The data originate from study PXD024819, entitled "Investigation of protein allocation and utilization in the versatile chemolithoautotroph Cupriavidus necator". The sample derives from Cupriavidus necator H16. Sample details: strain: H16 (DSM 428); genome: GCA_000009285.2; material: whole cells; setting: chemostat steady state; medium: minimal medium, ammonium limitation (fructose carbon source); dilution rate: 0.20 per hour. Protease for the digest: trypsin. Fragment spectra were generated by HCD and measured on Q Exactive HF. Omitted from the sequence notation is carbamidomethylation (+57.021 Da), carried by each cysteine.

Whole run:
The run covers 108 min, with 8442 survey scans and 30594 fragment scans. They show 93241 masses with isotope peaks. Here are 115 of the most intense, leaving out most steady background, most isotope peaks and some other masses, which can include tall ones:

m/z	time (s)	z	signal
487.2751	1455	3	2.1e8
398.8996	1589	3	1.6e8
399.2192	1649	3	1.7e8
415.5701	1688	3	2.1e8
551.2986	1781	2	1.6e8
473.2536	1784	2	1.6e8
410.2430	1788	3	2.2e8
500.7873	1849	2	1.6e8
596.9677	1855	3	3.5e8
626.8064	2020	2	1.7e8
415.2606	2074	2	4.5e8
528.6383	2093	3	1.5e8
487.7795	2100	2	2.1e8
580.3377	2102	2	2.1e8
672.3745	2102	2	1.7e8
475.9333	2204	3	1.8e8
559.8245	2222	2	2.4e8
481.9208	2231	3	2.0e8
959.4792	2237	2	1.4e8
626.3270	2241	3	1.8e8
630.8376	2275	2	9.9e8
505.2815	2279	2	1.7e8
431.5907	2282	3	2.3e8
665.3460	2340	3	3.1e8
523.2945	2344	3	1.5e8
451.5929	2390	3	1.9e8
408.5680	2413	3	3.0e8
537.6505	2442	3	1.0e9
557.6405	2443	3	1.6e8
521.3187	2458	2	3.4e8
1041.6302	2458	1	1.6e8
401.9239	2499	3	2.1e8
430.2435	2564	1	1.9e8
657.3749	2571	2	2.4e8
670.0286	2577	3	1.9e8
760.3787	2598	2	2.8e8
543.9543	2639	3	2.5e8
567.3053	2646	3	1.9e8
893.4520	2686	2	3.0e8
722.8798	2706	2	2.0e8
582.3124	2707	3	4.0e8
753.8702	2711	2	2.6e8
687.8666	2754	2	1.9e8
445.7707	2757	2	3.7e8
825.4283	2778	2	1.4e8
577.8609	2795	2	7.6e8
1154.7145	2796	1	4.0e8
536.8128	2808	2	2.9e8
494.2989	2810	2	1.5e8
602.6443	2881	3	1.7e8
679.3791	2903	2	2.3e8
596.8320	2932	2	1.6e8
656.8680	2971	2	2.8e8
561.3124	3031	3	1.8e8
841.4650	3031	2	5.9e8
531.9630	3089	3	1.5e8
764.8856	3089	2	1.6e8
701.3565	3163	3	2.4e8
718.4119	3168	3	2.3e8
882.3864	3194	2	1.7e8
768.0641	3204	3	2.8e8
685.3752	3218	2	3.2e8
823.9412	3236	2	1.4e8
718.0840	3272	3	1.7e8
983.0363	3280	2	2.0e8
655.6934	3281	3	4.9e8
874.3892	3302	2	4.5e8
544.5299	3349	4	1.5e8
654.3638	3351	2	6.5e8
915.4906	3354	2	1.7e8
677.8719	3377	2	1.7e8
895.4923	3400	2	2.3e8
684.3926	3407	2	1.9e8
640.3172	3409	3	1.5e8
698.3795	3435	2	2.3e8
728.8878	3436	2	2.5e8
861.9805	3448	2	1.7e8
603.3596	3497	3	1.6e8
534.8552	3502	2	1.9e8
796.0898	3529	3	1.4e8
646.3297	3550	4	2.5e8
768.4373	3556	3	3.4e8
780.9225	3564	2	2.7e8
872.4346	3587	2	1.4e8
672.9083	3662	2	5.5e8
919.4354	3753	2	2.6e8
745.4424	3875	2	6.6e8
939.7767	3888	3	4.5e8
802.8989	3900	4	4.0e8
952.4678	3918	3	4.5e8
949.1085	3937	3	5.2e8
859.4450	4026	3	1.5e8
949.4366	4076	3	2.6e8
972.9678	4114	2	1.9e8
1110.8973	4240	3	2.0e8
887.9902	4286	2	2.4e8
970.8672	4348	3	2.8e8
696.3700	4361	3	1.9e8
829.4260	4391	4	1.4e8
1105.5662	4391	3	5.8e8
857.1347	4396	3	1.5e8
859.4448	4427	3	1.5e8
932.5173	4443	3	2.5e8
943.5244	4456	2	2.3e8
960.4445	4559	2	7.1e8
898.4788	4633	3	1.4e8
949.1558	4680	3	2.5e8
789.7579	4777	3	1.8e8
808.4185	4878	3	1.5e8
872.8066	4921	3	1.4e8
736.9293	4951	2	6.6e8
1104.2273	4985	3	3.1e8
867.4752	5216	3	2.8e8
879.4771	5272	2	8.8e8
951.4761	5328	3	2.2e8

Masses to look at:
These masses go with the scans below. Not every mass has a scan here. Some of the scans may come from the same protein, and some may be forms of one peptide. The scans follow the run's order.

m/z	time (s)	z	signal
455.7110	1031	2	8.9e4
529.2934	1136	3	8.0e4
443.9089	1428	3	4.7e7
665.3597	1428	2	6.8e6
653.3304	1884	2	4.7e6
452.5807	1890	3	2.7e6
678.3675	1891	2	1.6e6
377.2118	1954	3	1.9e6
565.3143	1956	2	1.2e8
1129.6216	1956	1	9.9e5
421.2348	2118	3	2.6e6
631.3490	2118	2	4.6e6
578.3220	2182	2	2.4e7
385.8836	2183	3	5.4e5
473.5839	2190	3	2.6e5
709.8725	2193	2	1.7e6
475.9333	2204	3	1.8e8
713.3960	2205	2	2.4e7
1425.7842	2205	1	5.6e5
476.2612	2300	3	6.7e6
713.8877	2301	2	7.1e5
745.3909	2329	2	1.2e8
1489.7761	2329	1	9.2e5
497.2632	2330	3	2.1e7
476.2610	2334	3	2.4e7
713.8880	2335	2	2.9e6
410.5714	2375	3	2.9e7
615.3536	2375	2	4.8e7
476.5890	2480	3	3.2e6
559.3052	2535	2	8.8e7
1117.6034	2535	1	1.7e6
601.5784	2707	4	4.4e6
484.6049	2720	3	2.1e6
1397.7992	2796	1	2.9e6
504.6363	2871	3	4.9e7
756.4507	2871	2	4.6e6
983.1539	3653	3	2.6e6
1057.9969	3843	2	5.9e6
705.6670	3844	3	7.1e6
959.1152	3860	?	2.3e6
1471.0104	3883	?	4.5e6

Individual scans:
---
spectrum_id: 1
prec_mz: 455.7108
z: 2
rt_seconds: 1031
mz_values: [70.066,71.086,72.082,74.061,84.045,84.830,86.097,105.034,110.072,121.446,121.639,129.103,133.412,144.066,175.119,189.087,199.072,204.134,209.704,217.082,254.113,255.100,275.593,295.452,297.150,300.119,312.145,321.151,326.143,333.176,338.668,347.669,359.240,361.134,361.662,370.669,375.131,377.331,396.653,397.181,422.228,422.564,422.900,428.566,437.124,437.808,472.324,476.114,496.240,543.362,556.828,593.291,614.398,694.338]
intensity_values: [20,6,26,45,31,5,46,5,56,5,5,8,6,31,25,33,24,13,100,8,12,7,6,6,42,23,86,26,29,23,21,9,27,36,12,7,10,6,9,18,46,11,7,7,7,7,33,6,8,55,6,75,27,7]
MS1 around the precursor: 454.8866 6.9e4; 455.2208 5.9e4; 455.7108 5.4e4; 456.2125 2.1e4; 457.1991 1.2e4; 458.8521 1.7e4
Explained peaks: {"y2+": 204.134, "y3+": 333.176, "y4+": 496.240, "y5+": 593.291, "y5++": 297.150, "y6+": 694.338, "b2+": 217.082, "y1-H2O+": 129.103, "y6-H2O++": 338.668, "b2-H2O+": 199.072, "b3-H2O+": 300.119, "a2+": 189.087, "imm P": 70.066, "imm T": 74.061, "imm E-H2O": 84.045}
Peptide candidates:
* DTTPYEGK, 99%
Source protein: 30S ribosomal protein S1 (rpsA, Q0KDH6)

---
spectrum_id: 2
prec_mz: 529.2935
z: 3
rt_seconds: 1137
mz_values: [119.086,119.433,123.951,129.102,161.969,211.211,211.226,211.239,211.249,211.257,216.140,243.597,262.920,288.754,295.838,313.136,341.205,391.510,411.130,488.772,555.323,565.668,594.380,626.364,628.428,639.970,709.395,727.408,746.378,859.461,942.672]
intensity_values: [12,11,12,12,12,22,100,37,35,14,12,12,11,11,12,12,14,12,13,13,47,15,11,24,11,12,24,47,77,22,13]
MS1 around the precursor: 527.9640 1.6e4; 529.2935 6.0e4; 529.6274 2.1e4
Explained peaks: {"y3++": 216.140, "y6+": 746.378, "y7+": 859.461, "b5+": 555.323, "b6+": 626.364, "b7+": 727.408, "y1-H2O+": 129.102, "b7-H2O+": 709.395}
Peptide candidates:
* RAVVEATLGEERQK, 90%
Source protein: 30S ribosomal protein S1 (rpsA, Q0KDH6)

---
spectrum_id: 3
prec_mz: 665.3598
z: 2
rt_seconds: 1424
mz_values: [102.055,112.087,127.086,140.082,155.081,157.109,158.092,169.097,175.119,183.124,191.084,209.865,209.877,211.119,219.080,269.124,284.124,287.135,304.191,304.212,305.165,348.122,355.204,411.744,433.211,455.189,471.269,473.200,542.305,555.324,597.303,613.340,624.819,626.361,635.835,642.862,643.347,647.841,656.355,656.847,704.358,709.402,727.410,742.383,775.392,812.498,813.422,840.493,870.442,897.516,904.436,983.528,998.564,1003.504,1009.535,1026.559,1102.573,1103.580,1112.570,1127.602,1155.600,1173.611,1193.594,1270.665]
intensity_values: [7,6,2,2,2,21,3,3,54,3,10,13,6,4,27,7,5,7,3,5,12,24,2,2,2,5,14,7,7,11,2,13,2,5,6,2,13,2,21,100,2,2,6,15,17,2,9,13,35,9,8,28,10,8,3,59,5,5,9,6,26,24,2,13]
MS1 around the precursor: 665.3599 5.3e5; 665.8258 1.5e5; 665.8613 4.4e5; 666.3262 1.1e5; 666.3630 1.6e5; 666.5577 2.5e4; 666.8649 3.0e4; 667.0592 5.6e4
Relative to scan 2, the neutral mass is about 256.15 Da lighter. Shared peaks include scan 2's b5+, b6+ and b7+.
Explained peaks: {"y1+": 175.119, "y6+": 704.358, "y7+": 775.392, "y8+": 904.436, "y9+": 1003.504, "y10+": 1102.573, "y11+": 1173.611, "b5+": 555.324, "b6+": 626.361, "b7+": 727.410, "b8+": 840.493, "b9+": 897.516, "b10+": 1026.559, "b11+": 1155.600, "y1-H2O+": 157.109, "y1-NH3+": 158.092, "y2-NH3+": 287.135, "y4-NH3+": 473.200, "b2-NH3+": 211.119, "b7-H2O+": 709.402, "b7-H2O++": 355.204, "b8-H2O++": 411.744, "b10-NH3+": 1009.535, "a8+": 812.498, "a10+": 998.564, "a11+": 1127.602, "p-H2O++": 656.355, "p-NH3++": 656.847, "imm E": 102.055, "imm R-NH3": 112.087, "y10+ isotope": 1103.580}
Peptide candidates:
* RAVVEATLGEER, 99%
Source protein: 30S ribosomal protein S1 (rpsA, Q0KDH6)
Probable co-eluting peptide: M[Oxidation]AELGAEAAPAQR/2 at m/z 665.82, with b2+ 219.080, b3+ 348.122, y4+ 471.269, y5+ 542.305, y6+ 613.340, y7+ 742.383, y8+ 813.422, y9+ 870.442, y10+ 983.528, y11+ 1112.570

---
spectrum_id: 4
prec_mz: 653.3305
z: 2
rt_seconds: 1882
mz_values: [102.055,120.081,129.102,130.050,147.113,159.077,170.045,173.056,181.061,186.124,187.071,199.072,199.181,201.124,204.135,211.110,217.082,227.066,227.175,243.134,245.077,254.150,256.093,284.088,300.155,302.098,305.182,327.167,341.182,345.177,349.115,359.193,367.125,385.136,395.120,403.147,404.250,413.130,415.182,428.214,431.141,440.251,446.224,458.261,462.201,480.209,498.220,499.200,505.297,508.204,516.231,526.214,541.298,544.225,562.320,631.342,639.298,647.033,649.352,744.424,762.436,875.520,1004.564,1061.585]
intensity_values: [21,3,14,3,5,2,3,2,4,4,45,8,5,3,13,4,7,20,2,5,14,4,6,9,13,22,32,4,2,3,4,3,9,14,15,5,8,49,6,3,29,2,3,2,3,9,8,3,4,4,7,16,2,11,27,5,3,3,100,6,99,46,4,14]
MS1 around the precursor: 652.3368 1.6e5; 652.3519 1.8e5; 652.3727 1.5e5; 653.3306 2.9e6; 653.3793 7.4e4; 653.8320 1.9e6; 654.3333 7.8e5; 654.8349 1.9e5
Explained peaks: {"y1+": 147.113, "y2+": 204.135, "y3+": 305.182, "y4+": 404.250, "y5+": 505.297, "y6+": 562.320, "y7+": 649.352, "y8+": 762.436, "y9+": 875.520, "y10+": 1004.564, "y11+": 1061.585, "b2+": 245.077, "b3+": 302.098, "b4+": 431.141, "b5+": 544.225, "y1-H2O+": 129.102, "y2-H2O+": 186.124, "y7-H2O+": 631.342, "y8-H2O+": 744.424, "b2-H2O+": 227.066, "b3-H2O+": 284.088, "b4-H2O+": 413.130, "b5-H2O+": 526.214, "b6-H2O+": 639.298, "a1+": 102.055, "a2+": 217.082, "a4+": 403.147, "a5+": 516.231, "internal-GT": 159.077, "internal-DG": 173.056, "internal-GE": 187.071, "internal-II-CO": 199.181, "internal-IS": 201.124, "internal-II": 227.175, "internal-EI": 243.134, "internal-GEI": 300.155, "internal-SGTV": 345.177, "internal-ISGT": 359.193, "internal-DGEI": 415.182}
Peptide candidates:
* EDGEIISGTVTGK, 99%
Source protein: 30S ribosomal protein S1 (rpsA, Q0KDH6)

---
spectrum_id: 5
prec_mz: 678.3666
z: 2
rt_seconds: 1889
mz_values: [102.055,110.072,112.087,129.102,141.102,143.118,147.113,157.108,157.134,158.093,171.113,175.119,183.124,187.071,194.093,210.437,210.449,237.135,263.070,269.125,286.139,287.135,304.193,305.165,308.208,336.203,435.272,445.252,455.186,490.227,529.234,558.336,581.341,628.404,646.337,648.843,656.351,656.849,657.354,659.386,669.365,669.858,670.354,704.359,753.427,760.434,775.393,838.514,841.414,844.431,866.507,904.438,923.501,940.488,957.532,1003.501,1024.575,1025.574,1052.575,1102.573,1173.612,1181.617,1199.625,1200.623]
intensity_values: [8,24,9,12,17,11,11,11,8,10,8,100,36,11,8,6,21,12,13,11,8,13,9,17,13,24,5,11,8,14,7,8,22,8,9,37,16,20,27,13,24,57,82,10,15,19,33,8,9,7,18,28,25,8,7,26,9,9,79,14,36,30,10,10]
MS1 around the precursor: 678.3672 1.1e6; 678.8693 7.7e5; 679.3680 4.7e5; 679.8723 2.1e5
Against scan 3, this peptide measures about 26.01 Da heavier. The peaks in common include that scan's y1+, y6+, y7+, y8+, y9+, y10+ and y11+. Moved by the same mass: scan 3's b5+ to 581.341, b7+ to 753.427, b8+ to 866.507, b10+ to 1052.575, b11+ to 1181.617.
Explained peaks: {"y1+": 175.119, "y4+": 490.227, "y6+": 704.359, "y7+": 775.393, "y8+": 904.438, "y9+": 1003.501, "y10+": 1102.573, "y11+": 1173.612, "b1+": 183.124, "b5+": 581.341, "b7+": 753.427, "b8+": 866.507, "b10+": 1052.575, "b11+": 1181.617, "y1-H2O+": 157.108, "y1-NH3+": 158.093, "y2-NH3+": 287.135, "b2-NH3+": 237.135, "b3-NH3+": 336.203, "b4-NH3+": 435.272, "a8+": 838.514, "a10+": 1024.575, "p-H2O++": 669.365, "p-NH3++": 669.858, "internal-AV-CO": 143.118, "internal-AV": 171.113, "internal-GE": 187.071, "imm E": 102.055, "imm R-NH3": 112.087, "p-NH3++ isotope": 670.354, "a10+ isotope": 1025.574}
Peptide candidates:
* [Delta:H(2)C(2)]-RAVVEATLGEER, 90%
Source protein: 30S ribosomal protein S1 (rpsA, Q0KDH6)

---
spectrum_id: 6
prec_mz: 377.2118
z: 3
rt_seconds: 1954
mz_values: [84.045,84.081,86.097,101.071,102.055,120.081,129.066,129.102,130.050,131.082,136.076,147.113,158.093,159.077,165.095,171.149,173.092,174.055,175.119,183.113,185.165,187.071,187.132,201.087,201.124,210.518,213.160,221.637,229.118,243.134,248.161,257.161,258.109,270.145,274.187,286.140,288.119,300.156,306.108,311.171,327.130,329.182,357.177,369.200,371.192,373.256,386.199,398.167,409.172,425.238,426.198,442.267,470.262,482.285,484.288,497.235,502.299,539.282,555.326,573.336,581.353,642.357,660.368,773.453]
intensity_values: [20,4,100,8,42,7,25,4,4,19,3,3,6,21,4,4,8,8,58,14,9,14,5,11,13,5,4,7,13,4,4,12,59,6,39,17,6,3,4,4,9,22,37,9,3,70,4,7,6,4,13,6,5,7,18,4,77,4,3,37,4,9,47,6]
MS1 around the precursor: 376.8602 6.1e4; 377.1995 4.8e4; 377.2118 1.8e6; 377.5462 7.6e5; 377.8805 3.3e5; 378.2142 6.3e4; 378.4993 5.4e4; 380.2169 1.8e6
Explained peaks: {"y1+": 175.119, "y2+": 274.187, "y3+": 373.256, "y3++": 187.132, "y4+": 502.299, "y5+": 573.336, "y6+": 660.368, "y7+": 773.453, "b2+": 129.066, "b3+": 258.109, "b4+": 357.177, "b5+": 470.262, "y1-NH3+": 158.093, "y2-NH3+": 257.161, "y4-H2O+": 484.288, "y5-H2O+": 555.326, "y6-H2O+": 642.357, "b6-H2O+": 539.282, "a2+": 101.071, "a4+": 329.182, "a5+": 442.267, "internal-SA-CO": 131.082, "internal-SA": 159.077, "internal-AE-CO": 173.092, "internal-IS-H2O": 183.113, "internal-VI-CO": 185.165, "internal-GE": 187.071, "internal-AE": 201.087, "internal-IS": 201.124, "internal-VI": 213.160, "internal-EV": 229.118, "internal-GEV": 286.140, "internal-SAE": 288.119, "internal-AEV": 300.156, "imm E-H2O": 84.045, "imm L/I": 86.097, "imm E": 102.055}
Peptide candidates:
* AGEVISAEVVR, 99%
Source protein: 30S ribosomal protein S1 (rpsA, Q0KDH6)

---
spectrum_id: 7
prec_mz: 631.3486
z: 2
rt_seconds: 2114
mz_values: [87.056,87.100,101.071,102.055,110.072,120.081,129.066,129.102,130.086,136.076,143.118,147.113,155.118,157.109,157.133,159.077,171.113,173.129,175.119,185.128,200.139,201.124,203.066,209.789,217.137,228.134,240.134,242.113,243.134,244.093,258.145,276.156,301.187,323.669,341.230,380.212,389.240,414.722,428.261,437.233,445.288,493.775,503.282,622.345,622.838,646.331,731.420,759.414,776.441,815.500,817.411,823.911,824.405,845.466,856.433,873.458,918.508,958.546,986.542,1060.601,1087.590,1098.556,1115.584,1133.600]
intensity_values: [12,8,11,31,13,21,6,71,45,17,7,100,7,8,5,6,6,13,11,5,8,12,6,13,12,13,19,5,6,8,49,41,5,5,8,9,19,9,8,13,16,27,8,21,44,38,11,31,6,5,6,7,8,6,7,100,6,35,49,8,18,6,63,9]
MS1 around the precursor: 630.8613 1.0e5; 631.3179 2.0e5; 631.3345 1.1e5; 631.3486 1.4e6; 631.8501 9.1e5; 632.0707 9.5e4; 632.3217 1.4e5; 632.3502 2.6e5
Explained peaks: {"y1+": 147.113, "y2+": 276.156, "y3+": 389.240, "y4+": 503.282, "b3+": 341.230, "b4+": 428.261, "b5+": 646.331, "b5++": 323.669, "b6+": 759.414, "b6++": 380.212, "b7+": 873.458, "b7++": 437.233, "b8+": 986.542, "b8++": 493.775, "b9+": 1115.584, "y1-H2O+": 129.102, "y1-NH3+": 130.086, "y2-H2O+": 258.145, "y6-NH3+": 817.411, "b7-NH3+": 856.433, "b9-NH3+": 1098.556, "a6+": 731.420, "a7+": 845.466, "a8+": 958.546, "a9+": 1087.590, "p-H2O++": 622.345, "p-NH3++": 622.838, "internal-LA-CO": 157.133, "internal-AS": 159.077, "internal-LA": 185.128, "internal-LN-CO": 200.139, "internal-LN": 228.134, "internal-LE": 243.134, "imm N": 87.056, "imm E": 102.055}
Peptide candidates:
* RLASW[Dioxidation]LNLEK, 90%
Source protein: 30S ribosomal protein S1 (rpsA, Q0KDH6)

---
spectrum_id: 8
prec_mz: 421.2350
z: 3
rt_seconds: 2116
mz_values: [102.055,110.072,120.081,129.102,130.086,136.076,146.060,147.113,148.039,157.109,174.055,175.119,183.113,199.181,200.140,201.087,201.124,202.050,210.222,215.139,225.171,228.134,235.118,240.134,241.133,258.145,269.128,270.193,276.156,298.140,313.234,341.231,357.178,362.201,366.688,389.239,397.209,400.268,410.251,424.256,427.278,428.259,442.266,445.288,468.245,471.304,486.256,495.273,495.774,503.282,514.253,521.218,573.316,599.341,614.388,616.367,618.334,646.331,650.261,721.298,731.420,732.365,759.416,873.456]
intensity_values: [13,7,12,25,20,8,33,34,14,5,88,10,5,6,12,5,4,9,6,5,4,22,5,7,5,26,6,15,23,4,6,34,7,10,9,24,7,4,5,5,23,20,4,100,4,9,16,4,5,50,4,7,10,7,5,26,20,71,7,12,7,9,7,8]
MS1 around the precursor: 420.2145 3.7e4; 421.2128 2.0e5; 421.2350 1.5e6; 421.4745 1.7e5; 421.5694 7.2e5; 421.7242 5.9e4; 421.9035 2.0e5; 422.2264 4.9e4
Same neutral mass as scan 7, at another charge and at about the same time. Shared peaks include that scan's b4+, b5+, b6+, b7+, y1+, y2+, y3+ and y4+.
Explained peaks: {"y1+": 147.113, "y2+": 276.156, "y3+": 389.239, "y4+": 503.282, "y5+": 616.367, "b2+": 270.193, "b3+": 341.231, "b4+": 428.259, "b5+": 646.331, "b6+": 759.416, "b7+": 873.456, "y1-H2O+": 129.102, "y1-NH3+": 130.086, "y2-H2O+": 258.145, "y4-NH3+": 486.256, "y5-NH3+": 599.341, "b4-H2O+": 410.251, "a3+": 313.234, "a4+": 400.268, "a5+": 618.334, "a6+": 731.420, "internal-NLE": 357.178, "imm E": 102.055}
Peptide candidates:
* RLASW[Dioxidation]LNLEK, 90%
Source protein: 30S ribosomal protein S1 (rpsA, Q0KDH6)

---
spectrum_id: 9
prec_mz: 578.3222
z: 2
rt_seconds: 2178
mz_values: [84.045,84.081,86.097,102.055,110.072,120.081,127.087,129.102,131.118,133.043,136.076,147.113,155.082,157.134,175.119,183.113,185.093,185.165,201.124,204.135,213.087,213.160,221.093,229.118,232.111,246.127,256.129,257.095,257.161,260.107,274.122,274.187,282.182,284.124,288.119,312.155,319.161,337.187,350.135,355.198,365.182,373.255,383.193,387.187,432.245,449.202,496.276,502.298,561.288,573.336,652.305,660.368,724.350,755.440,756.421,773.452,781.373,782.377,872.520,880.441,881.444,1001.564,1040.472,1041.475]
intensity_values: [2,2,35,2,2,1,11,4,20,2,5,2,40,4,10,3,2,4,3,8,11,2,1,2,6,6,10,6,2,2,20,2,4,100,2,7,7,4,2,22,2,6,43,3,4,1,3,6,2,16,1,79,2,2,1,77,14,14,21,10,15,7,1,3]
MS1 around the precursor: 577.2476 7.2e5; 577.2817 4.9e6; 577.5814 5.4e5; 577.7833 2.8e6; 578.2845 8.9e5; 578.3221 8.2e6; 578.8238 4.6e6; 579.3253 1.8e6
Compared with scan 6, the neutral mass is about 26.02 Da heavier. The peaks in common include scan 6's y1+, y2+, y3+, y4+, y5+, y6+ and y7+. Moved by the same mass: scan 6's b2+ to 155.082, b3+ to 284.124, b4+ to 383.193, b5+ to 496.276.
Explained peaks: {"y1+": 175.119, "y2+": 274.187, "y3+": 373.255, "y4+": 502.298, "y5+": 573.336, "y6+": 660.368, "y7+": 773.452, "y8+": 872.520, "y9+": 1001.564, "b2+": 155.082, "b3+": 284.124, "b4+": 383.193, "b5+": 496.276, "y2-NH3+": 257.161, "y7-H2O+": 755.440, "y7-NH3+": 756.421, "b4-H2O+": 365.182, "a2+": 127.087, "a3+": 256.129, "a4+": 355.198, "internal-IS-H2O": 183.113, "internal-VI-CO": 185.165, "internal-IS": 201.124, "internal-VI": 213.160, "internal-EV": 229.118, "internal-SAE": 288.119, "internal-SAEV": 387.187, "imm E-H2O": 84.045, "imm L/I": 86.097, "imm E": 102.055}
Peptide candidates:
* [Delta:H(2)C(2)]-AGEVISAEVVR, 85%
Source protein: 30S ribosomal protein S1 (rpsA, Q0KDH6)

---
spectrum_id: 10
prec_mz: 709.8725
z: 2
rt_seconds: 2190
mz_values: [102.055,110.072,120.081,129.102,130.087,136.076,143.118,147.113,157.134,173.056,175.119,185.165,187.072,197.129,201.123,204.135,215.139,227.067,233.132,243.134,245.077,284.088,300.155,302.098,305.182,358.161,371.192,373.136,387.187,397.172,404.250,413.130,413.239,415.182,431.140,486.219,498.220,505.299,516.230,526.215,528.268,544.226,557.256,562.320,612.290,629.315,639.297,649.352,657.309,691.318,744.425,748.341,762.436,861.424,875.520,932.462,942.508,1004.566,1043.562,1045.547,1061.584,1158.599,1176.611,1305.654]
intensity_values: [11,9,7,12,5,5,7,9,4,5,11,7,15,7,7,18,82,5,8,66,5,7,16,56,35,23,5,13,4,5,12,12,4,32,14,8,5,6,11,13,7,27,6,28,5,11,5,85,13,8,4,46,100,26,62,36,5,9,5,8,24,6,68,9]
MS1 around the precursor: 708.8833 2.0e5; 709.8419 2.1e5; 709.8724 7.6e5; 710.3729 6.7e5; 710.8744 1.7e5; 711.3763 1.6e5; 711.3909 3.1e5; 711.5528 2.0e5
Against scan 4, this peptide measures about 113.08 Da heavier. Shared peaks include that scan's y4+, y5+, y6+, y7+, y8+, y9+, y10+ and y11+. Moved by the same mass: scan 4's b2+ to 358.161 (b3+ here), b3+ to 415.182 (b4+ here), b4+ to 544.226 (b5+ here), b5+ to 657.309 (b6+ here).
Explained peaks: {"y1+": 147.113, "y2+": 204.135, "y3+": 305.182, "y4+": 404.250, "y5+": 505.299, "y6+": 562.320, "y7+": 649.352, "y8+": 762.436, "y9+": 875.520, "y10+": 1004.566, "y11+": 1061.584, "y12+": 1176.611, "y13+": 1305.654, "b2+": 243.134, "b3+": 358.161, "b4+": 415.182, "b5+": 544.226, "b6+": 657.309, "y1-H2O+": 129.102, "y1-NH3+": 130.087, "y8-H2O+": 744.425, "y12-H2O+": 1158.599, "b4-H2O+": 397.172, "b5-H2O+": 526.215, "b6-H2O+": 639.297, "a2+": 215.139, "a4+": 387.187, "a5+": 516.230, "a6+": 629.315, "internal-DG": 173.056, "internal-GE": 187.072, "internal-IS": 201.123, "internal-ED-H2O": 227.067, "internal-ED": 245.077, "internal-EDG-H2O": 284.088, "internal-GEI": 300.155, "internal-EDG": 302.098, "internal-GEII": 413.239, "internal-EDGE": 431.140, "imm E": 102.055}
Peptide candidates:
* LEDGEIISGTVTGK, 99%
Source protein: 30S ribosomal protein S1 (rpsA, Q0KDH6)

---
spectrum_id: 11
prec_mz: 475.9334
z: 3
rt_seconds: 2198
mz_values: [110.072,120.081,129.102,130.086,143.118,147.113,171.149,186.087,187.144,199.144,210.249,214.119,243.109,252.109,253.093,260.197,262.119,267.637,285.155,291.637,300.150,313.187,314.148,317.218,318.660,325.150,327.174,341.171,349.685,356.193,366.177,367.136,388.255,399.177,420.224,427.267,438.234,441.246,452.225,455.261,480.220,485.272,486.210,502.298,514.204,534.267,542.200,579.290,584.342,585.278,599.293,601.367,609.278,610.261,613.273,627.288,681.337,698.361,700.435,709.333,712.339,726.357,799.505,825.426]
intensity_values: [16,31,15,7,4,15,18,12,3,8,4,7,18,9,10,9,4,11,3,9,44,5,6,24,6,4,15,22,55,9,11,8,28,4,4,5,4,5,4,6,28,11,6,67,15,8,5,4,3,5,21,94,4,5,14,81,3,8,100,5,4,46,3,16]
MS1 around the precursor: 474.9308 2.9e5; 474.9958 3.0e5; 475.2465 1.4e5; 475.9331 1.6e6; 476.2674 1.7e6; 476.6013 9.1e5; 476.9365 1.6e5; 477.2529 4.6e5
Explained peaks: {"y1+": 147.113, "y2+": 260.197, "y3+": 317.218, "y4+": 388.255, "y5+": 502.298, "y6+": 601.367, "y7+": 700.435, "y8+": 799.505, "b3+": 366.177, "b4+": 480.220, "b5+": 627.288, "b5++": 314.148, "b6+": 726.357, "b7+": 825.426, "y1-H2O+": 129.102, "y1-NH3+": 130.086, "y5-NH3+": 485.272, "y6-NH3+": 584.342, "b5-H2O+": 609.278, "b5-NH3+": 610.261, "b6-NH3+": 709.333, "a4+": 452.225, "a5+": 599.293, "a6+": 698.361, "internal-VV-CO": 171.149, "internal-NA": 186.087, "internal-VV": 199.144, "internal-VN": 214.119, "internal-NAG": 243.109, "internal-HN": 252.109, "internal-DH": 253.093, "internal-NF": 262.119, "internal-VNA": 285.155, "internal-VVN": 313.187, "internal-NAGL": 356.193, "internal-DHN": 367.136, "internal-HNF": 399.177, "internal-DHNF": 514.204, "imm H": 110.072, "imm F": 120.081}
Peptide candidates:
* IDHNFVVVNAGLK, 99%
Source protein: 30S ribosomal protein S1 (rpsA, Q0KDH6)

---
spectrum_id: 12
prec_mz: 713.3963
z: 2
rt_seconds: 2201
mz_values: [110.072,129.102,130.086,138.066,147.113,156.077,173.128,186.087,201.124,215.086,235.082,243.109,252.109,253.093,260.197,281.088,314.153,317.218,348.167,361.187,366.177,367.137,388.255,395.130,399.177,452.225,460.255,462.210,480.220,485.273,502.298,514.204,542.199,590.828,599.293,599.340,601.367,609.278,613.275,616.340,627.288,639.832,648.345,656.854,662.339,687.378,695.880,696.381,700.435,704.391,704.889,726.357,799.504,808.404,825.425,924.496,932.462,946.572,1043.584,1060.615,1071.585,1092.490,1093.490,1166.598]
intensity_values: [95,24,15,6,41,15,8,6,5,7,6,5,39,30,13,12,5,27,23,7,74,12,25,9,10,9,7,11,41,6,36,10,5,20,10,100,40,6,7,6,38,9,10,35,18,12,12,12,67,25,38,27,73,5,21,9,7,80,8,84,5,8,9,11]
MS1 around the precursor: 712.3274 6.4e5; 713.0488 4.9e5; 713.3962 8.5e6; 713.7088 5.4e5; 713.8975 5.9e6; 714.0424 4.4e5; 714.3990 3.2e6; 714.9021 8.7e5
Same neutral mass as scan 11, at another charge and at about the same time. Recurring here: scan 11's y1+, y2+, y3+, y4+, y5+, y6+, y7+ and y8+.
Explained peaks: {"y1+": 147.113, "y2+": 260.197, "y3+": 317.218, "y4+": 388.255, "y5+": 502.298, "y6+": 601.367, "y7+": 700.435, "y8+": 799.504, "y9+": 946.572, "y10+": 1060.615, "y11++": 599.340, "y12++": 656.854, "b3+": 366.177, "b4+": 480.220, "b5+": 627.288, "b6+": 726.357, "b7+": 825.425, "b8+": 924.496, "b11+": 1166.598, "y1-H2O+": 129.102, "y1-NH3+": 130.086, "y5-NH3+": 485.273, "y10-NH3+": 1043.584, "y11-NH3++": 590.828, "y12-NH3++": 648.345, "b3-H2O+": 348.167, "b4-H2O+": 462.210, "b5-H2O+": 609.278, "b7-NH3+": 808.404, "a2+": 201.124, "a4+": 452.225, "a5+": 599.293, "p-H2O++": 704.391, "p-NH3++": 704.889, "internal-NA": 186.087, "internal-NAG": 243.109, "internal-HN": 252.109, "internal-DH": 253.093, "internal-NFV": 361.187, "internal-DHN": 367.137, "internal-HNF": 399.177, "internal-NFVV": 460.255, "internal-DHNF": 514.204, "imm H": 110.072}
Peptide candidates:
* IDHNFVVVNAGLK, 99%
Source protein: 30S ribosomal protein S1 (rpsA, Q0KDH6)

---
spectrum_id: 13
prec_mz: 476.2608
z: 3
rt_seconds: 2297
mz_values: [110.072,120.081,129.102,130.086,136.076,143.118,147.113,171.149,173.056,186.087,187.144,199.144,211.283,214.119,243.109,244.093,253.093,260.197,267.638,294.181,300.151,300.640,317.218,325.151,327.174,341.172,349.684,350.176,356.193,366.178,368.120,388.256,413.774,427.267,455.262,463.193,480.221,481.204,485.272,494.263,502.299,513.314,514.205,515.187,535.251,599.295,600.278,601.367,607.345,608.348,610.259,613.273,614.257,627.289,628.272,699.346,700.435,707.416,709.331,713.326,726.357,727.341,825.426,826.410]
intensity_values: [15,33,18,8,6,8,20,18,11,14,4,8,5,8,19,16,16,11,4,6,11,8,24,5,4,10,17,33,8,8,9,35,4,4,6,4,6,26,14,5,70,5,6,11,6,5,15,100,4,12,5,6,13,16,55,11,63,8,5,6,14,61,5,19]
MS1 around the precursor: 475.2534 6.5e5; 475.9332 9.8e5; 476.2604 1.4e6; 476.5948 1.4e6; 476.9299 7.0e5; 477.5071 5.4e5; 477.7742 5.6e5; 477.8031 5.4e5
Compared with scan 11, the neutral mass is about 0.98 Da heavier. Recurring here: that scan's b3+, y1+, y2+, y3+, y4+, y5+, y6+ and y7+. Shifted by that mass: scan 11's b4+ to 481.204, b5+ to 628.272, b6+ to 727.341, b7+ to 826.410.
Explained peaks: {"y1+": 147.113, "y2+": 260.197, "y3+": 317.218, "y4+": 388.256, "y5+": 502.299, "y6+": 601.367, "y7+": 700.435, "b3+": 366.178, "b4+": 481.204, "b5+": 628.272, "b6+": 727.341, "b7+": 826.410, "y1-H2O+": 129.102, "y1-NH3+": 130.086, "y5-NH3+": 485.272, "b4-H2O+": 463.193, "b5-H2O+": 610.259, "b6-H2O+": 709.331, "a5+": 600.278, "a6+": 699.346, "internal-VV-CO": 171.149, "internal-NA": 186.087, "internal-VV": 199.144, "internal-VN": 214.119, "internal-NAG": 243.109, "internal-DH": 253.093, "internal-NAGL": 356.193, "internal-DHN[Deamidated]": 368.120, "internal-DHN[Deamidated]F": 515.187, "imm H": 110.072, "imm F": 120.081}
Peptide candidates:
* IDHN[Deamidated]FVVVNAGLK, 95%
Source protein: 30S ribosomal protein S1 (rpsA, Q0KDH6)

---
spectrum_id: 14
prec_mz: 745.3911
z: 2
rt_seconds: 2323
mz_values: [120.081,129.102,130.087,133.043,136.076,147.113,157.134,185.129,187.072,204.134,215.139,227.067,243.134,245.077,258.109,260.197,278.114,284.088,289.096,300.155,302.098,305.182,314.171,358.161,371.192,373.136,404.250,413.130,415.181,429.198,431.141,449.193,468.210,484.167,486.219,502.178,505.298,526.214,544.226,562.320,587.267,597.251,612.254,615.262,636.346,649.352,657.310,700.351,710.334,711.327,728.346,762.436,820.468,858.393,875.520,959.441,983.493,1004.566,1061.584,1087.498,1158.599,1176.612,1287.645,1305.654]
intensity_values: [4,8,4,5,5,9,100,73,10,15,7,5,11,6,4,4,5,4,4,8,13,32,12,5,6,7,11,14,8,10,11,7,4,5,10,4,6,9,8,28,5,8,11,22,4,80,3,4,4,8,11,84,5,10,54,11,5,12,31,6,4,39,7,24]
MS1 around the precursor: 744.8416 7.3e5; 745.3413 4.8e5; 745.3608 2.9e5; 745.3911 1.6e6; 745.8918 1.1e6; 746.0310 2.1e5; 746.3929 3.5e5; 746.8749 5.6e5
Relative to scan 10, the neutral mass is about 71.04 Da heavier. Recurring here: scan 10's y6+, y7+, y8+, y9+, y10+, y11+, y12+ and y13+. Shifted by that mass: scan 10's b2+ to 314.171 (b3+ here), b3+ to 429.198 (b4+ here), b4+ to 486.219 (b5+ here), b5+ to 615.262 (b6+ here), b6+ to 728.346 (b7+ here).
Explained peaks: {"y1+": 147.113, "y2+": 204.134, "y3+": 305.182, "y4+": 404.250, "y5+": 505.298, "y6+": 562.320, "y7+": 649.352, "y8+": 762.436, "y9+": 875.520, "y10+": 1004.566, "y11+": 1061.584, "y12+": 1176.612, "y13+": 1305.654, "b2+": 185.129, "b3+": 314.171, "b4+": 429.198, "b5+": 486.219, "b6+": 615.262, "b7+": 728.346, "y1-H2O+": 129.102, "y1-NH3+": 130.087, "y12-H2O+": 1158.599, "y13-H2O+": 1287.645, "b5-H2O+": 468.210, "b6-H2O+": 597.251, "b7-H2O+": 710.334, "a2+": 157.134, "a6+": 587.267, "a7+": 700.351, "internal-GE": 187.072, "internal-LE-CO": 215.139, "internal-ED-H2O": 227.067, "internal-LE": 243.134, "internal-ED": 245.077, "internal-EDG-H2O": 284.088, "internal-GEI": 300.155, "internal-EDG": 302.098, "internal-LED": 358.161, "internal-LEDG": 415.181, "internal-EDGE": 431.141}
Peptide candidates:
* ALEDGEIISGTVTGK, 99%
Source protein: 30S ribosomal protein S1 (rpsA, Q0KDH6)

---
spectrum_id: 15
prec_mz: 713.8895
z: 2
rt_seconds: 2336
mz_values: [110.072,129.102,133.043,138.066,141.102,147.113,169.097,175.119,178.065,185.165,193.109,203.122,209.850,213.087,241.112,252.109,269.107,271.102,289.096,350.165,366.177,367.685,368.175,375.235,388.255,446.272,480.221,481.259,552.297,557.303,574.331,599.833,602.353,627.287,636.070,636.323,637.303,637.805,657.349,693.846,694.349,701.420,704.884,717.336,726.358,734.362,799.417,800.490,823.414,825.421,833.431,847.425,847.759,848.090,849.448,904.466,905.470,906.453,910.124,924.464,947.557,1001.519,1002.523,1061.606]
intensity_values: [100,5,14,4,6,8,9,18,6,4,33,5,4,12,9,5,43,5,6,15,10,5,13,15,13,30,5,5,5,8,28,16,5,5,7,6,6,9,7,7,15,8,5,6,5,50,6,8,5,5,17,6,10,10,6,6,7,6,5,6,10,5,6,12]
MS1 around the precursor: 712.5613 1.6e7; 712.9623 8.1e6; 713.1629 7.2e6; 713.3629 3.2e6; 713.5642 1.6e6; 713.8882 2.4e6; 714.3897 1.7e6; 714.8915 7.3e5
The same neutral mass as scan 13, in a different charge state. A modification may sit on another residue here, which would move the fragments between the two sites. Shared peaks include that scan's b3+, y1+ and y4+.
Explained peaks: {"y1+": 147.113, "y4+": 388.255, "y6+": 602.353, "y7+": 701.420, "y8+": 800.490, "y9+": 947.557, "y10+": 1061.606, "y11++": 599.833, "y12++": 657.349, "b3+": 366.177, "b4+": 480.221, "b5+": 627.287, "b6+": 726.358, "b7+": 825.421, "y1-H2O+": 129.102, "p-H2O++": 704.884, "imm H": 110.072}
Peptide candidates:
* IDHNFVVVN[Deamidated]AGLK, 98%
Source protein: 30S ribosomal protein S1 (rpsA, Q0KDH6)

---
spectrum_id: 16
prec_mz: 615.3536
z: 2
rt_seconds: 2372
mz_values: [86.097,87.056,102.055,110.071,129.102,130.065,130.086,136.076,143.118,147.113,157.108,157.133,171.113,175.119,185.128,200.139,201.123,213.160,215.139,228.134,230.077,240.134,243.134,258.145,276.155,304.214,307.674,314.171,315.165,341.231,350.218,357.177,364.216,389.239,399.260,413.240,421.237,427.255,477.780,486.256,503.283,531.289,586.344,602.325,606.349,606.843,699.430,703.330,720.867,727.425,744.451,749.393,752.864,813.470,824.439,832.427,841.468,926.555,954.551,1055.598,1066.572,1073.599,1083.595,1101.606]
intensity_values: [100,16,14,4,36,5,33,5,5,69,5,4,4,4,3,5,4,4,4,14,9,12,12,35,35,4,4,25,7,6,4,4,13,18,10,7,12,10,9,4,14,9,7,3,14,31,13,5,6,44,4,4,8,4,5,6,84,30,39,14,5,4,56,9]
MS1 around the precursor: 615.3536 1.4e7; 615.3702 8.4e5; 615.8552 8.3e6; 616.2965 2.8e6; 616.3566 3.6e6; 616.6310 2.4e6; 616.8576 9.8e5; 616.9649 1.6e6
Against scan 7, the neutral mass is about 31.99 Da lighter. The peaks in common include that scan's b3+, y1+, y2+, y3+ and y4+. Moved by the same mass, divided by the ion's charge: that scan's b5++ to 307.674, b6+ to 727.425, b6++ to 364.216, b7+ to 841.468, b7++ to 421.237.
Explained peaks: {"y1+": 147.113, "y2+": 276.155, "y3+": 389.239, "y4+": 503.283, "y9+": 1073.599, "b3+": 341.231, "b5++": 307.674, "b6+": 727.425, "b6++": 364.216, "b7+": 841.468, "b7++": 421.237, "b8+": 954.551, "b8++": 477.780, "b9+": 1083.595, "y1-H2O+": 129.102, "y1-NH3+": 130.086, "y2-H2O+": 258.145, "y4-NH3+": 486.256, "y9-H2O+": 1055.598, "b7-NH3+": 824.439, "b9-NH3+": 1066.572, "a6+": 699.430, "a7+": 813.470, "a8+": 926.555, "p-H2O++": 606.349, "p-NH3++": 606.843, "internal-LA-CO": 157.133, "internal-LA": 185.128, "internal-LN-CO": 200.139, "internal-LE-CO": 215.139, "internal-LN": 228.134, "internal-LE": 243.134, "internal-NLE": 357.177, "imm L/I": 86.097, "imm N": 87.056, "imm E": 102.055}
Peptide candidates:
* RLASWLNLEK, 99%
Source protein: 30S ribosomal protein S1 (rpsA, Q0KDH6)
Probable co-eluting peptide: GGDIVGDHTVM[Oxidation]FAGIGER/3 at m/z 616.30, with y1+ 175.119, b3+ 230.077, y5+ 531.289, y6+ 602.325, y7+ 749.393

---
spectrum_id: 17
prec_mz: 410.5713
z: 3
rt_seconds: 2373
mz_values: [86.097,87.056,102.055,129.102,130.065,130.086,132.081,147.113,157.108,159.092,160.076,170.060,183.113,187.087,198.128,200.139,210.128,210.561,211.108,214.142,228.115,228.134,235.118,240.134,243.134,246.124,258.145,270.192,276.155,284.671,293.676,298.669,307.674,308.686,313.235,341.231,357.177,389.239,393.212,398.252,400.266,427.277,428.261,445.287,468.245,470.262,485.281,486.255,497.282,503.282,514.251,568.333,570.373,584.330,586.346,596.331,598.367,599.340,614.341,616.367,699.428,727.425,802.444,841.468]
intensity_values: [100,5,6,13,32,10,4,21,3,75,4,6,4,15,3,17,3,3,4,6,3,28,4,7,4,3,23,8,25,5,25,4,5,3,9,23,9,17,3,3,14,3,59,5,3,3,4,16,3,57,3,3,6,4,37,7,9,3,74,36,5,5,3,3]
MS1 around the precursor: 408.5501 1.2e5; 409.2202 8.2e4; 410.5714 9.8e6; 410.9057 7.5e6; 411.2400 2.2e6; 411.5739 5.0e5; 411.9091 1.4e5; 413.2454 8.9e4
Same neutral mass as scan 16, at another charge and at about the same time. The peaks in common include scan 16's b3+, b5++, b6+, b7+, y1+, y2+, y3+ and y4+.
Explained peaks: {"y1+": 147.113, "y2+": 276.155, "y3+": 389.239, "y4+": 503.282, "y5+": 616.367, "y5++": 308.686, "y6+": 802.444, "b2+": 270.192, "b3+": 341.231, "b4+": 428.261, "b5+": 614.341, "b5++": 307.674, "b6+": 727.425, "b7+": 841.468, "y1-H2O+": 129.102, "y1-NH3+": 130.086, "y2-H2O+": 258.145, "y4-NH3+": 486.255, "y5-NH3+": 599.340, "y6-NH3++": 393.212, "b5-H2O+": 596.331, "b5-H2O++": 298.669, "a3+": 313.235, "a4+": 400.266, "a5+": 586.346, "a6+": 699.428, "internal-LN-CO": 200.139, "internal-LN": 228.134, "internal-LE": 243.134, "internal-NLE": 357.177, "internal-LNLE": 470.262, "imm L/I": 86.097, "imm N": 87.056, "imm E": 102.055, "imm W": 159.092}
Peptide candidates:
* RLASWLNLEK, 99%
Source protein: 30S ribosomal protein S1 (rpsA, Q0KDH6)

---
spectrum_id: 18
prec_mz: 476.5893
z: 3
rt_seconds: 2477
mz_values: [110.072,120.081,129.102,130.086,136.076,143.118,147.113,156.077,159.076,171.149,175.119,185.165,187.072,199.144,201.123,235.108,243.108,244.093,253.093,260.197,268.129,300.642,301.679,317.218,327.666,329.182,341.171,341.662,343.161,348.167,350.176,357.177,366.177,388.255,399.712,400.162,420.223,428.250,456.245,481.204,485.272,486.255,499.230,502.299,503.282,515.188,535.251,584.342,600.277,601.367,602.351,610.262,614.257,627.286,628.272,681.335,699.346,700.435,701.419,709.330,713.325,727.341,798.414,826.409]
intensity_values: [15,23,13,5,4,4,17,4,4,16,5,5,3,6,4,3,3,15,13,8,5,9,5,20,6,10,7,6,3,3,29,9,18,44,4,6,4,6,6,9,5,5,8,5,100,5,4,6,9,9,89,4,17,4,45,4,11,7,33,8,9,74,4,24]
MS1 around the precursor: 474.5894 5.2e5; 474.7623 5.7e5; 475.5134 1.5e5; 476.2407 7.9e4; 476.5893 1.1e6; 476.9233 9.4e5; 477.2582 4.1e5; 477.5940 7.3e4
Against scan 15, the neutral mass is about 0.98 Da heavier. The peaks in common include scan 15's b3+, y1+, y4+, y6+ and y7+. Moved by the same mass: that scan's b4+ to 481.204, b5+ to 628.272, b6+ to 727.341, b7+ to 826.409.
Explained peaks: {"y1+": 147.113, "y2+": 260.197, "y3+": 317.218, "y4+": 388.255, "y5+": 503.282, "y6+": 602.351, "y6++": 301.679, "y7+": 701.419, "b3+": 366.177, "b4+": 481.204, "b5+": 628.272, "b6+": 727.341, "b7+": 826.409, "y1-H2O+": 129.102, "y1-NH3+": 130.086, "y5-NH3+": 486.255, "b3-H2O+": 348.167, "b5-H2O+": 610.262, "b6-H2O+": 709.330, "a2+": 201.123, "a5+": 600.277, "a6+": 699.346, "a7+": 798.414, "internal-N[Deamidated]A-CO": 159.076, "internal-VV-CO": 171.149, "internal-N[Deamidated]A": 187.072, "internal-VV": 199.144, "internal-N[Deamidated]AG": 244.093, "internal-DH": 253.093, "internal-VN[Deamidated]AG": 343.161, "internal-N[Deamidated]AGL": 357.177, "internal-HN[Deamidated]F": 400.162, "internal-HN[Deamidated]FV": 499.230, "internal-DHN[Deamidated]F": 515.188, "imm H": 110.072, "imm F": 120.081}
Peptide candidates:
* IDHN[Deamidated]FVVVN[Deamidated]AGLK, 99%
Source protein: 30S ribosomal protein S1 (rpsA, Q0KDH6)

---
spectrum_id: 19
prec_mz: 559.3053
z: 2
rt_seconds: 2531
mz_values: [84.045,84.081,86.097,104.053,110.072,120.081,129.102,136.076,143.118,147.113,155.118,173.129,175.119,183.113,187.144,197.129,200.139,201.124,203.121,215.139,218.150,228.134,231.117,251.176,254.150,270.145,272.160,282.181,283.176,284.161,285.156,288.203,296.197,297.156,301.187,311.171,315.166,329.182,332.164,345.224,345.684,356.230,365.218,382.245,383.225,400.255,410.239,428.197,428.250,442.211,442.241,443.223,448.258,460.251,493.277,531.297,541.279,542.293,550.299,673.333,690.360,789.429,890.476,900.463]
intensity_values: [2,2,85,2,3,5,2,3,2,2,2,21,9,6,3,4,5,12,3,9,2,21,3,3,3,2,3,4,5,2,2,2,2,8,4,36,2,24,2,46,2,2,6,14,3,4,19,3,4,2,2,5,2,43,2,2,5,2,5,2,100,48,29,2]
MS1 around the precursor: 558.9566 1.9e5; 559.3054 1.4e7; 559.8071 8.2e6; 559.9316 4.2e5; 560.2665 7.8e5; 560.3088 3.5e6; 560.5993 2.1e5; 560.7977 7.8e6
Explained peaks: {"y1+": 175.119, "y2+": 288.203, "y3+": 345.224, "y4+": 460.251, "y6+": 690.360, "y6++": 345.684, "y7+": 789.429, "y8+": 890.476, "b3+": 228.134, "b4+": 329.182, "b5+": 428.250, "y4-H2O+": 442.241, "y4-NH3+": 443.223, "y5-NH3+": 542.293, "y6-NH3+": 673.333, "y9-H2O++": 493.277, "b4-H2O+": 311.171, "b5-H2O+": 410.239, "b6-H2O+": 541.279, "a3+": 200.139, "a4+": 301.187, "a5+": 400.255, "p-H2O++": 550.299, "internal-TV-CO": 173.129, "internal-TV-H2O": 183.113, "internal-LT-CO": 187.144, "internal-LT-H2O": 197.129, "internal-TV": 201.124, "internal-VM-CO": 203.121, "internal-LT": 215.139, "internal-VM": 231.117, "internal-GLT-H2O": 254.150, "internal-GLT": 272.160, "internal-TVM": 332.164, "imm L/I": 86.097, "imm M": 104.053}
Peptide candidates:
* GGLTVMVN[Deamidated]GIR, 99%
Source protein: 30S ribosomal protein S1 (rpsA, Q0KDH6)

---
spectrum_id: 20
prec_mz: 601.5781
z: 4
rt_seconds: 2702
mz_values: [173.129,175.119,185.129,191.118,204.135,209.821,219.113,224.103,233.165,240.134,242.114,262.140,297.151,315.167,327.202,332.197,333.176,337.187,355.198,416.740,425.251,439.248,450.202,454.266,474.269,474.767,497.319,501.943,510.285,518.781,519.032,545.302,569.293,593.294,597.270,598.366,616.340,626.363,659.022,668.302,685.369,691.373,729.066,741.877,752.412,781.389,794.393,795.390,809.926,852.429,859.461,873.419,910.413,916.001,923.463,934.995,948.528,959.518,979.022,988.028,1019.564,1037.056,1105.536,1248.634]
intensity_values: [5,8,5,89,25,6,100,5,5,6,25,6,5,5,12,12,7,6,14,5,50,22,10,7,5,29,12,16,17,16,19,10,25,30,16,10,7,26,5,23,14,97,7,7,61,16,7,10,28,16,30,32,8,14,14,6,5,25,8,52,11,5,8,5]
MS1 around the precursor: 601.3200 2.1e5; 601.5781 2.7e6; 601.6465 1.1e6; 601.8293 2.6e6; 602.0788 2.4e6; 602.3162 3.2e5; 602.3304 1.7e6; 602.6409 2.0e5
Compared with scan 1, this peptide measures about 1492.88 Da heavier. Recurring here: scan 1's y2+, y3+, y5+ and y5++.
Explained peaks: {"y2+": 204.135, "y3+": 333.176, "y5+": 593.294, "y5++": 297.151, "y7+": 795.390, "y8+": 910.413, "y13++": 752.412, "y13+++": 501.943, "y14++": 809.926, "y15++": 859.461, "y16++": 916.001, "y17++": 959.518, "y18++": 988.028, "y18+++": 659.022, "y19+++": 691.373, "y19++++": 518.781, "y20+++": 729.066, "b2+": 219.113, "b3+": 332.197, "y3-H2O+": 315.167, "y18-H2O++": 979.022, "a2+": 191.118, "internal-PGS-H2O": 224.103, "internal-PGS": 242.114, "internal-LPGS": 355.198, "internal-PIKD": 454.266, "internal-PGSLVD": 569.293, "y19++++ isotope": 519.032}
Peptide candidates:
* AFLPGSLVDVRPIKDTTPYEGK, 99%
Source protein: 30S ribosomal protein S1 (rpsA, Q0KDH6)

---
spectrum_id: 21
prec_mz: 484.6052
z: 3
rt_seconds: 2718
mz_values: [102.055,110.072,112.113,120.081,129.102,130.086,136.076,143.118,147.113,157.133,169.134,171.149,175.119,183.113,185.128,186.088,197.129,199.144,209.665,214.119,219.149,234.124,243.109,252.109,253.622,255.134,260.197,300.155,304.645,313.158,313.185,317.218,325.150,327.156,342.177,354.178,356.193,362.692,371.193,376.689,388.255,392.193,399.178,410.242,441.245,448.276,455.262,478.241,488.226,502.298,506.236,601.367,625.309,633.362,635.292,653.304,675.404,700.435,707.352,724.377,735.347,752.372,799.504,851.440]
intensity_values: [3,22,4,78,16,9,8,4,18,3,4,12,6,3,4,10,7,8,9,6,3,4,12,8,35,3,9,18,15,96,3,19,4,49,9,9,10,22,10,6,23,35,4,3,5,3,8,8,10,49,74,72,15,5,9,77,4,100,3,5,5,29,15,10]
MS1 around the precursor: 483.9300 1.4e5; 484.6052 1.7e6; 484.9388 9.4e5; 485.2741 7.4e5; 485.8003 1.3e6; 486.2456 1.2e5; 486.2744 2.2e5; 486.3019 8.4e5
Relative to scan 11, the neutral mass is about 26.02 Da heavier. Shared peaks include scan 11's y1+, y2+, y3+, y4+, y5+, y6+, y7+ and y8+. Shifted by that mass, divided by the ion's charge: scan 11's b3+ to 392.193, b4+ to 506.236, b5+ to 653.304, b5++ to 327.156, b6+ to 752.372.
Explained peaks: {"y1+": 147.113, "y2+": 260.197, "y3+": 317.218, "y4+": 388.255, "y5+": 502.298, "y6+": 601.367, "y7+": 700.435, "y8+": 799.504, "b2+": 255.134, "b3+": 392.193, "b4+": 506.236, "b4++": 253.622, "b5+": 653.304, "b5++": 327.156, "b6+": 752.372, "b6++": 376.689, "b7+": 851.440, "y1-H2O+": 129.102, "y1-NH3+": 130.086, "b4-H2O+": 488.226, "b5-H2O+": 635.292, "b6-NH3+": 735.347, "a1+": 112.113, "a4+": 478.241, "a5+": 625.309, "a6+": 724.377, "internal-VV-CO": 171.149, "internal-NA": 186.088, "internal-VV": 199.144, "internal-VN": 214.119, "internal-NAG": 243.109, "internal-HN": 252.109, "internal-VVN": 313.185, "internal-VNAG": 342.177, "internal-NAGL": 356.193, "internal-HNF": 399.178, "imm H": 110.072, "imm F": 120.081}
Peptide candidates:
* [Delta:H(2)C(2)]-IDHNFVVVNAGLK, 90%
Source protein: 30S ribosomal protein S1 (rpsA, Q0KDH6)

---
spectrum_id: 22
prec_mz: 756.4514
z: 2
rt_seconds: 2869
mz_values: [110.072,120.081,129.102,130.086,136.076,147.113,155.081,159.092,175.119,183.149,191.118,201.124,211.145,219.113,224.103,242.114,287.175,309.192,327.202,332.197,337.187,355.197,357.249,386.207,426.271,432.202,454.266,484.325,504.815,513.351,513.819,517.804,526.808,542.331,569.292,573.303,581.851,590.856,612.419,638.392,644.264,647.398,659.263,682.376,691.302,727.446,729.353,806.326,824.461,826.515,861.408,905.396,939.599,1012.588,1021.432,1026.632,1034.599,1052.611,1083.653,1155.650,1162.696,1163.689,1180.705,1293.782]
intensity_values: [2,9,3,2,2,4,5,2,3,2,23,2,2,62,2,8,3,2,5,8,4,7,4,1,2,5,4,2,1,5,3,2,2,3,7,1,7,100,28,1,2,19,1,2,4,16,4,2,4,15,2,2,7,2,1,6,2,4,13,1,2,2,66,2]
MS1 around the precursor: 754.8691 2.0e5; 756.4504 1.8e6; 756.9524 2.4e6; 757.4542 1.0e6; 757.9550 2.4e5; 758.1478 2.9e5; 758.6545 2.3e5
Compared with scan 20, the neutral mass is about 891.40 Da lighter. The peaks in common include scan 20's b2+ and b3+. Shifted by that mass, divided by the ion's charge: scan 20's y17++ to 513.819 (y9++ here), y18++ to 542.331 (y10++ here).
Explained peaks: {"y1+": 147.113, "y3+": 357.249, "y4+": 513.351, "y5+": 612.419, "y6+": 727.446, "y7+": 826.515, "y8+": 939.599, "y9+": 1026.632, "y9++": 513.819, "y10+": 1083.653, "y10++": 542.331, "y11+": 1180.705, "y11++": 590.856, "y12+": 1293.782, "y12++": 647.398, "b2+": 219.113, "b3+": 332.197, "b6+": 573.303, "b11+": 1155.650, "y1-H2O+": 129.102, "y1-NH3+": 130.086, "y9-H2O++": 504.815, "y11-H2O+": 1162.696, "y11-H2O++": 581.851, "y12-H2O++": 638.392, "a2+": 191.118, "internal-PG": 155.081, "internal-LP-CO": 183.149, "internal-SL": 201.124, "internal-LP": 211.145, "internal-PGS-H2O": 224.103, "internal-PGS": 242.114, "internal-LPGS": 355.197, "internal-PGSLV": 454.266, "internal-PGSLVD": 569.292, "imm F": 120.081, "y11-H2O+ isotope": 1163.689}
Peptide candidates:
* AFLPGSLVDVRPIK, 99%
Source protein: 30S ribosomal protein S1 (rpsA, Q0KDH6)

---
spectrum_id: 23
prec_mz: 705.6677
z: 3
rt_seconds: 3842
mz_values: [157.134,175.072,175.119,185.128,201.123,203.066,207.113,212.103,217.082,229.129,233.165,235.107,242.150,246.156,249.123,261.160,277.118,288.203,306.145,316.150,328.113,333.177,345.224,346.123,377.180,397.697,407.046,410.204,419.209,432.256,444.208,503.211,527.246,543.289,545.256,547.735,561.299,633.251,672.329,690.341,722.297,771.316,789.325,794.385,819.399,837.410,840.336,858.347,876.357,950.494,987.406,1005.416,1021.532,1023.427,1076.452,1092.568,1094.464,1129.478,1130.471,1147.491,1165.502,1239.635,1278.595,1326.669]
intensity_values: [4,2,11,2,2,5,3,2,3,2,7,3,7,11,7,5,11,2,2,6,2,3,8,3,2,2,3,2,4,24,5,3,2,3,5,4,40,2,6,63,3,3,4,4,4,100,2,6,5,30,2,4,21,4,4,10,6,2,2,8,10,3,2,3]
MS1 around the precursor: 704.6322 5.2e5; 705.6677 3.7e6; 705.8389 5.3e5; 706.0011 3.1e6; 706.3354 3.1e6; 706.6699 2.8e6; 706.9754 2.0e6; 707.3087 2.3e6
Explained peaks: {"y1+": 175.119, "y2+": 246.156, "y3+": 345.224, "y4+": 432.256, "y5+": 561.299, "y6+": 690.341, "y7+": 837.410, "y7++": 419.209, "y8+": 950.494, "y9+": 1021.532, "y10+": 1092.568, "y11+": 1239.635, "y12+": 1326.669, "b2+": 203.066, "b3+": 316.150, "b4+": 444.208, "b5+": 545.256, "b7+": 789.325, "b8+": 876.357, "b9+": 1023.427, "b10+": 1094.464, "b11+": 1165.502, "b12+": 1278.595, "y2-NH3+": 229.129, "y5-H2O+": 543.289, "y6-H2O+": 672.329, "y7-H2O+": 819.399, "y7-H2O++": 410.204, "b5-H2O+": 527.246, "b7-H2O+": 771.316, "b8-H2O+": 858.347, "b9-H2O+": 1005.416, "b10-H2O+": 1076.452, "b11-H2O+": 1147.491, "a2+": 175.072, "internal-AL-CO": 157.134, "internal-AL": 185.128, "internal-SF-CO": 207.113, "internal-TN[Deamidated]": 217.082, "internal-LF-CO": 233.165, "internal-SF": 235.107, "internal-LQ": 242.150, "internal-FE-CO": 249.123, "internal-LF": 261.160, "internal-FE": 277.118, "internal-SFA": 306.145, "internal-TN[Deamidated]E-H2O": 328.113, "internal-TN[Deamidated]E": 346.123, "internal-SFAA": 377.180}
Peptide candidates:
* SDLQTN[Deamidated]ESFAALFEESVAR, 95%
Source protein: 30S ribosomal protein S1 (rpsA, Q0KDH6)

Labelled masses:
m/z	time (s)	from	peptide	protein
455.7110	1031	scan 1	DTTPYEGK	rpsA
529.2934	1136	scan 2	RAVVEATLGEERQK	rpsA
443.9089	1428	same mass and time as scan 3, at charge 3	RAVVEATLGEER	rpsA
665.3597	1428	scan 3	RAVVEATLGEER	rpsA
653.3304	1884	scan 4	EDGEIISGTVTGK	rpsA
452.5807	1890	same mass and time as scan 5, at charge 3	[Delta:H(2)C(2)]-RAVVEATLGEER	rpsA
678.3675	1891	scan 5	[Delta:H(2)C(2)]-RAVVEATLGEER	rpsA
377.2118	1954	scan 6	AGEVISAEVVR	rpsA
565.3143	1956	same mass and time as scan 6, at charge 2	AGEVISAEVVR	rpsA
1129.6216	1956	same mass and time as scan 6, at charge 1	AGEVISAEVVR	rpsA
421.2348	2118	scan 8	RLASW[Dioxidation]LNLEK	rpsA
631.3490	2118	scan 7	RLASW[Dioxidation]LNLEK	rpsA
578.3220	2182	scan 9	[Delta:H(2)C(2)]-AGEVISAEVVR	rpsA
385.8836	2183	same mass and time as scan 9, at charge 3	[Delta:H(2)C(2)]-AGEVISAEVVR	rpsA
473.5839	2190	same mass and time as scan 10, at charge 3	LEDGEIISGTVTGK	rpsA
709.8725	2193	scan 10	LEDGEIISGTVTGK	rpsA
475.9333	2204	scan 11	IDHNFVVVNAGLK	rpsA
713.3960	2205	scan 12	IDHNFVVVNAGLK	rpsA
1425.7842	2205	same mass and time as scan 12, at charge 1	IDHNFVVVNAGLK	rpsA
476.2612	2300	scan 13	IDHN[Deamidated]FVVVNAGLK	rpsA
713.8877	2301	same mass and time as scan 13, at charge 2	IDHN[Deamidated]FVVVNAGLK	rpsA
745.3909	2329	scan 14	ALEDGEIISGTVTGK	rpsA
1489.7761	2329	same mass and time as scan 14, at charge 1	ALEDGEIISGTVTGK	rpsA
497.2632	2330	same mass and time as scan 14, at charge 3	ALEDGEIISGTVTGK	rpsA
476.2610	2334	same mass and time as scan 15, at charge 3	IDHNFVVVN[Deamidated]AGLK	rpsA
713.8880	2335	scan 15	IDHNFVVVN[Deamidated]AGLK	rpsA
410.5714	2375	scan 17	RLASWLNLEK	rpsA
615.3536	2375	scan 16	RLASWLNLEK	rpsA
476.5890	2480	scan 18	IDHN[Deamidated]FVVVN[Deamidated]AGLK	rpsA
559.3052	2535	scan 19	GGLTVMVN[Deamidated]GIR	rpsA
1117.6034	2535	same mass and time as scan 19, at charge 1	GGLTVMVN[Deamidated]GIR	rpsA
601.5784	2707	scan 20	AFLPGSLVDVRPIKDTTPYEGK	rpsA
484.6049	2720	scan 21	[Delta:H(2)C(2)]-IDHNFVVVNAGLK	rpsA
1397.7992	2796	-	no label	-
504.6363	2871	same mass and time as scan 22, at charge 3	AFLPGSLVDVRPIK	rpsA
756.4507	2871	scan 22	AFLPGSLVDVRPIK	rpsA
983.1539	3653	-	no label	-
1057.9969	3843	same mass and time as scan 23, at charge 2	SDLQTN[Deamidated]ESFAALFEESVAR	rpsA
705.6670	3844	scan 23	SDLQTN[Deamidated]ESFAALFEESVAR	rpsA
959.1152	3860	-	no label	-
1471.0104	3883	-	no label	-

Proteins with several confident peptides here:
- Scans 1, 2, 3, 4, 5, 6, 7, 8, 9, 10, 11, 12, 13, 14, 15, 16, 17, 18, 19, 20, 21, 22 and 23: 13 peptides of 30S ribosomal protein S1 (rpsA, Q0KDH6). These scans cover residues 2-20, 25-48, 96-120, 123-155 and 176-189 of its 564 residues.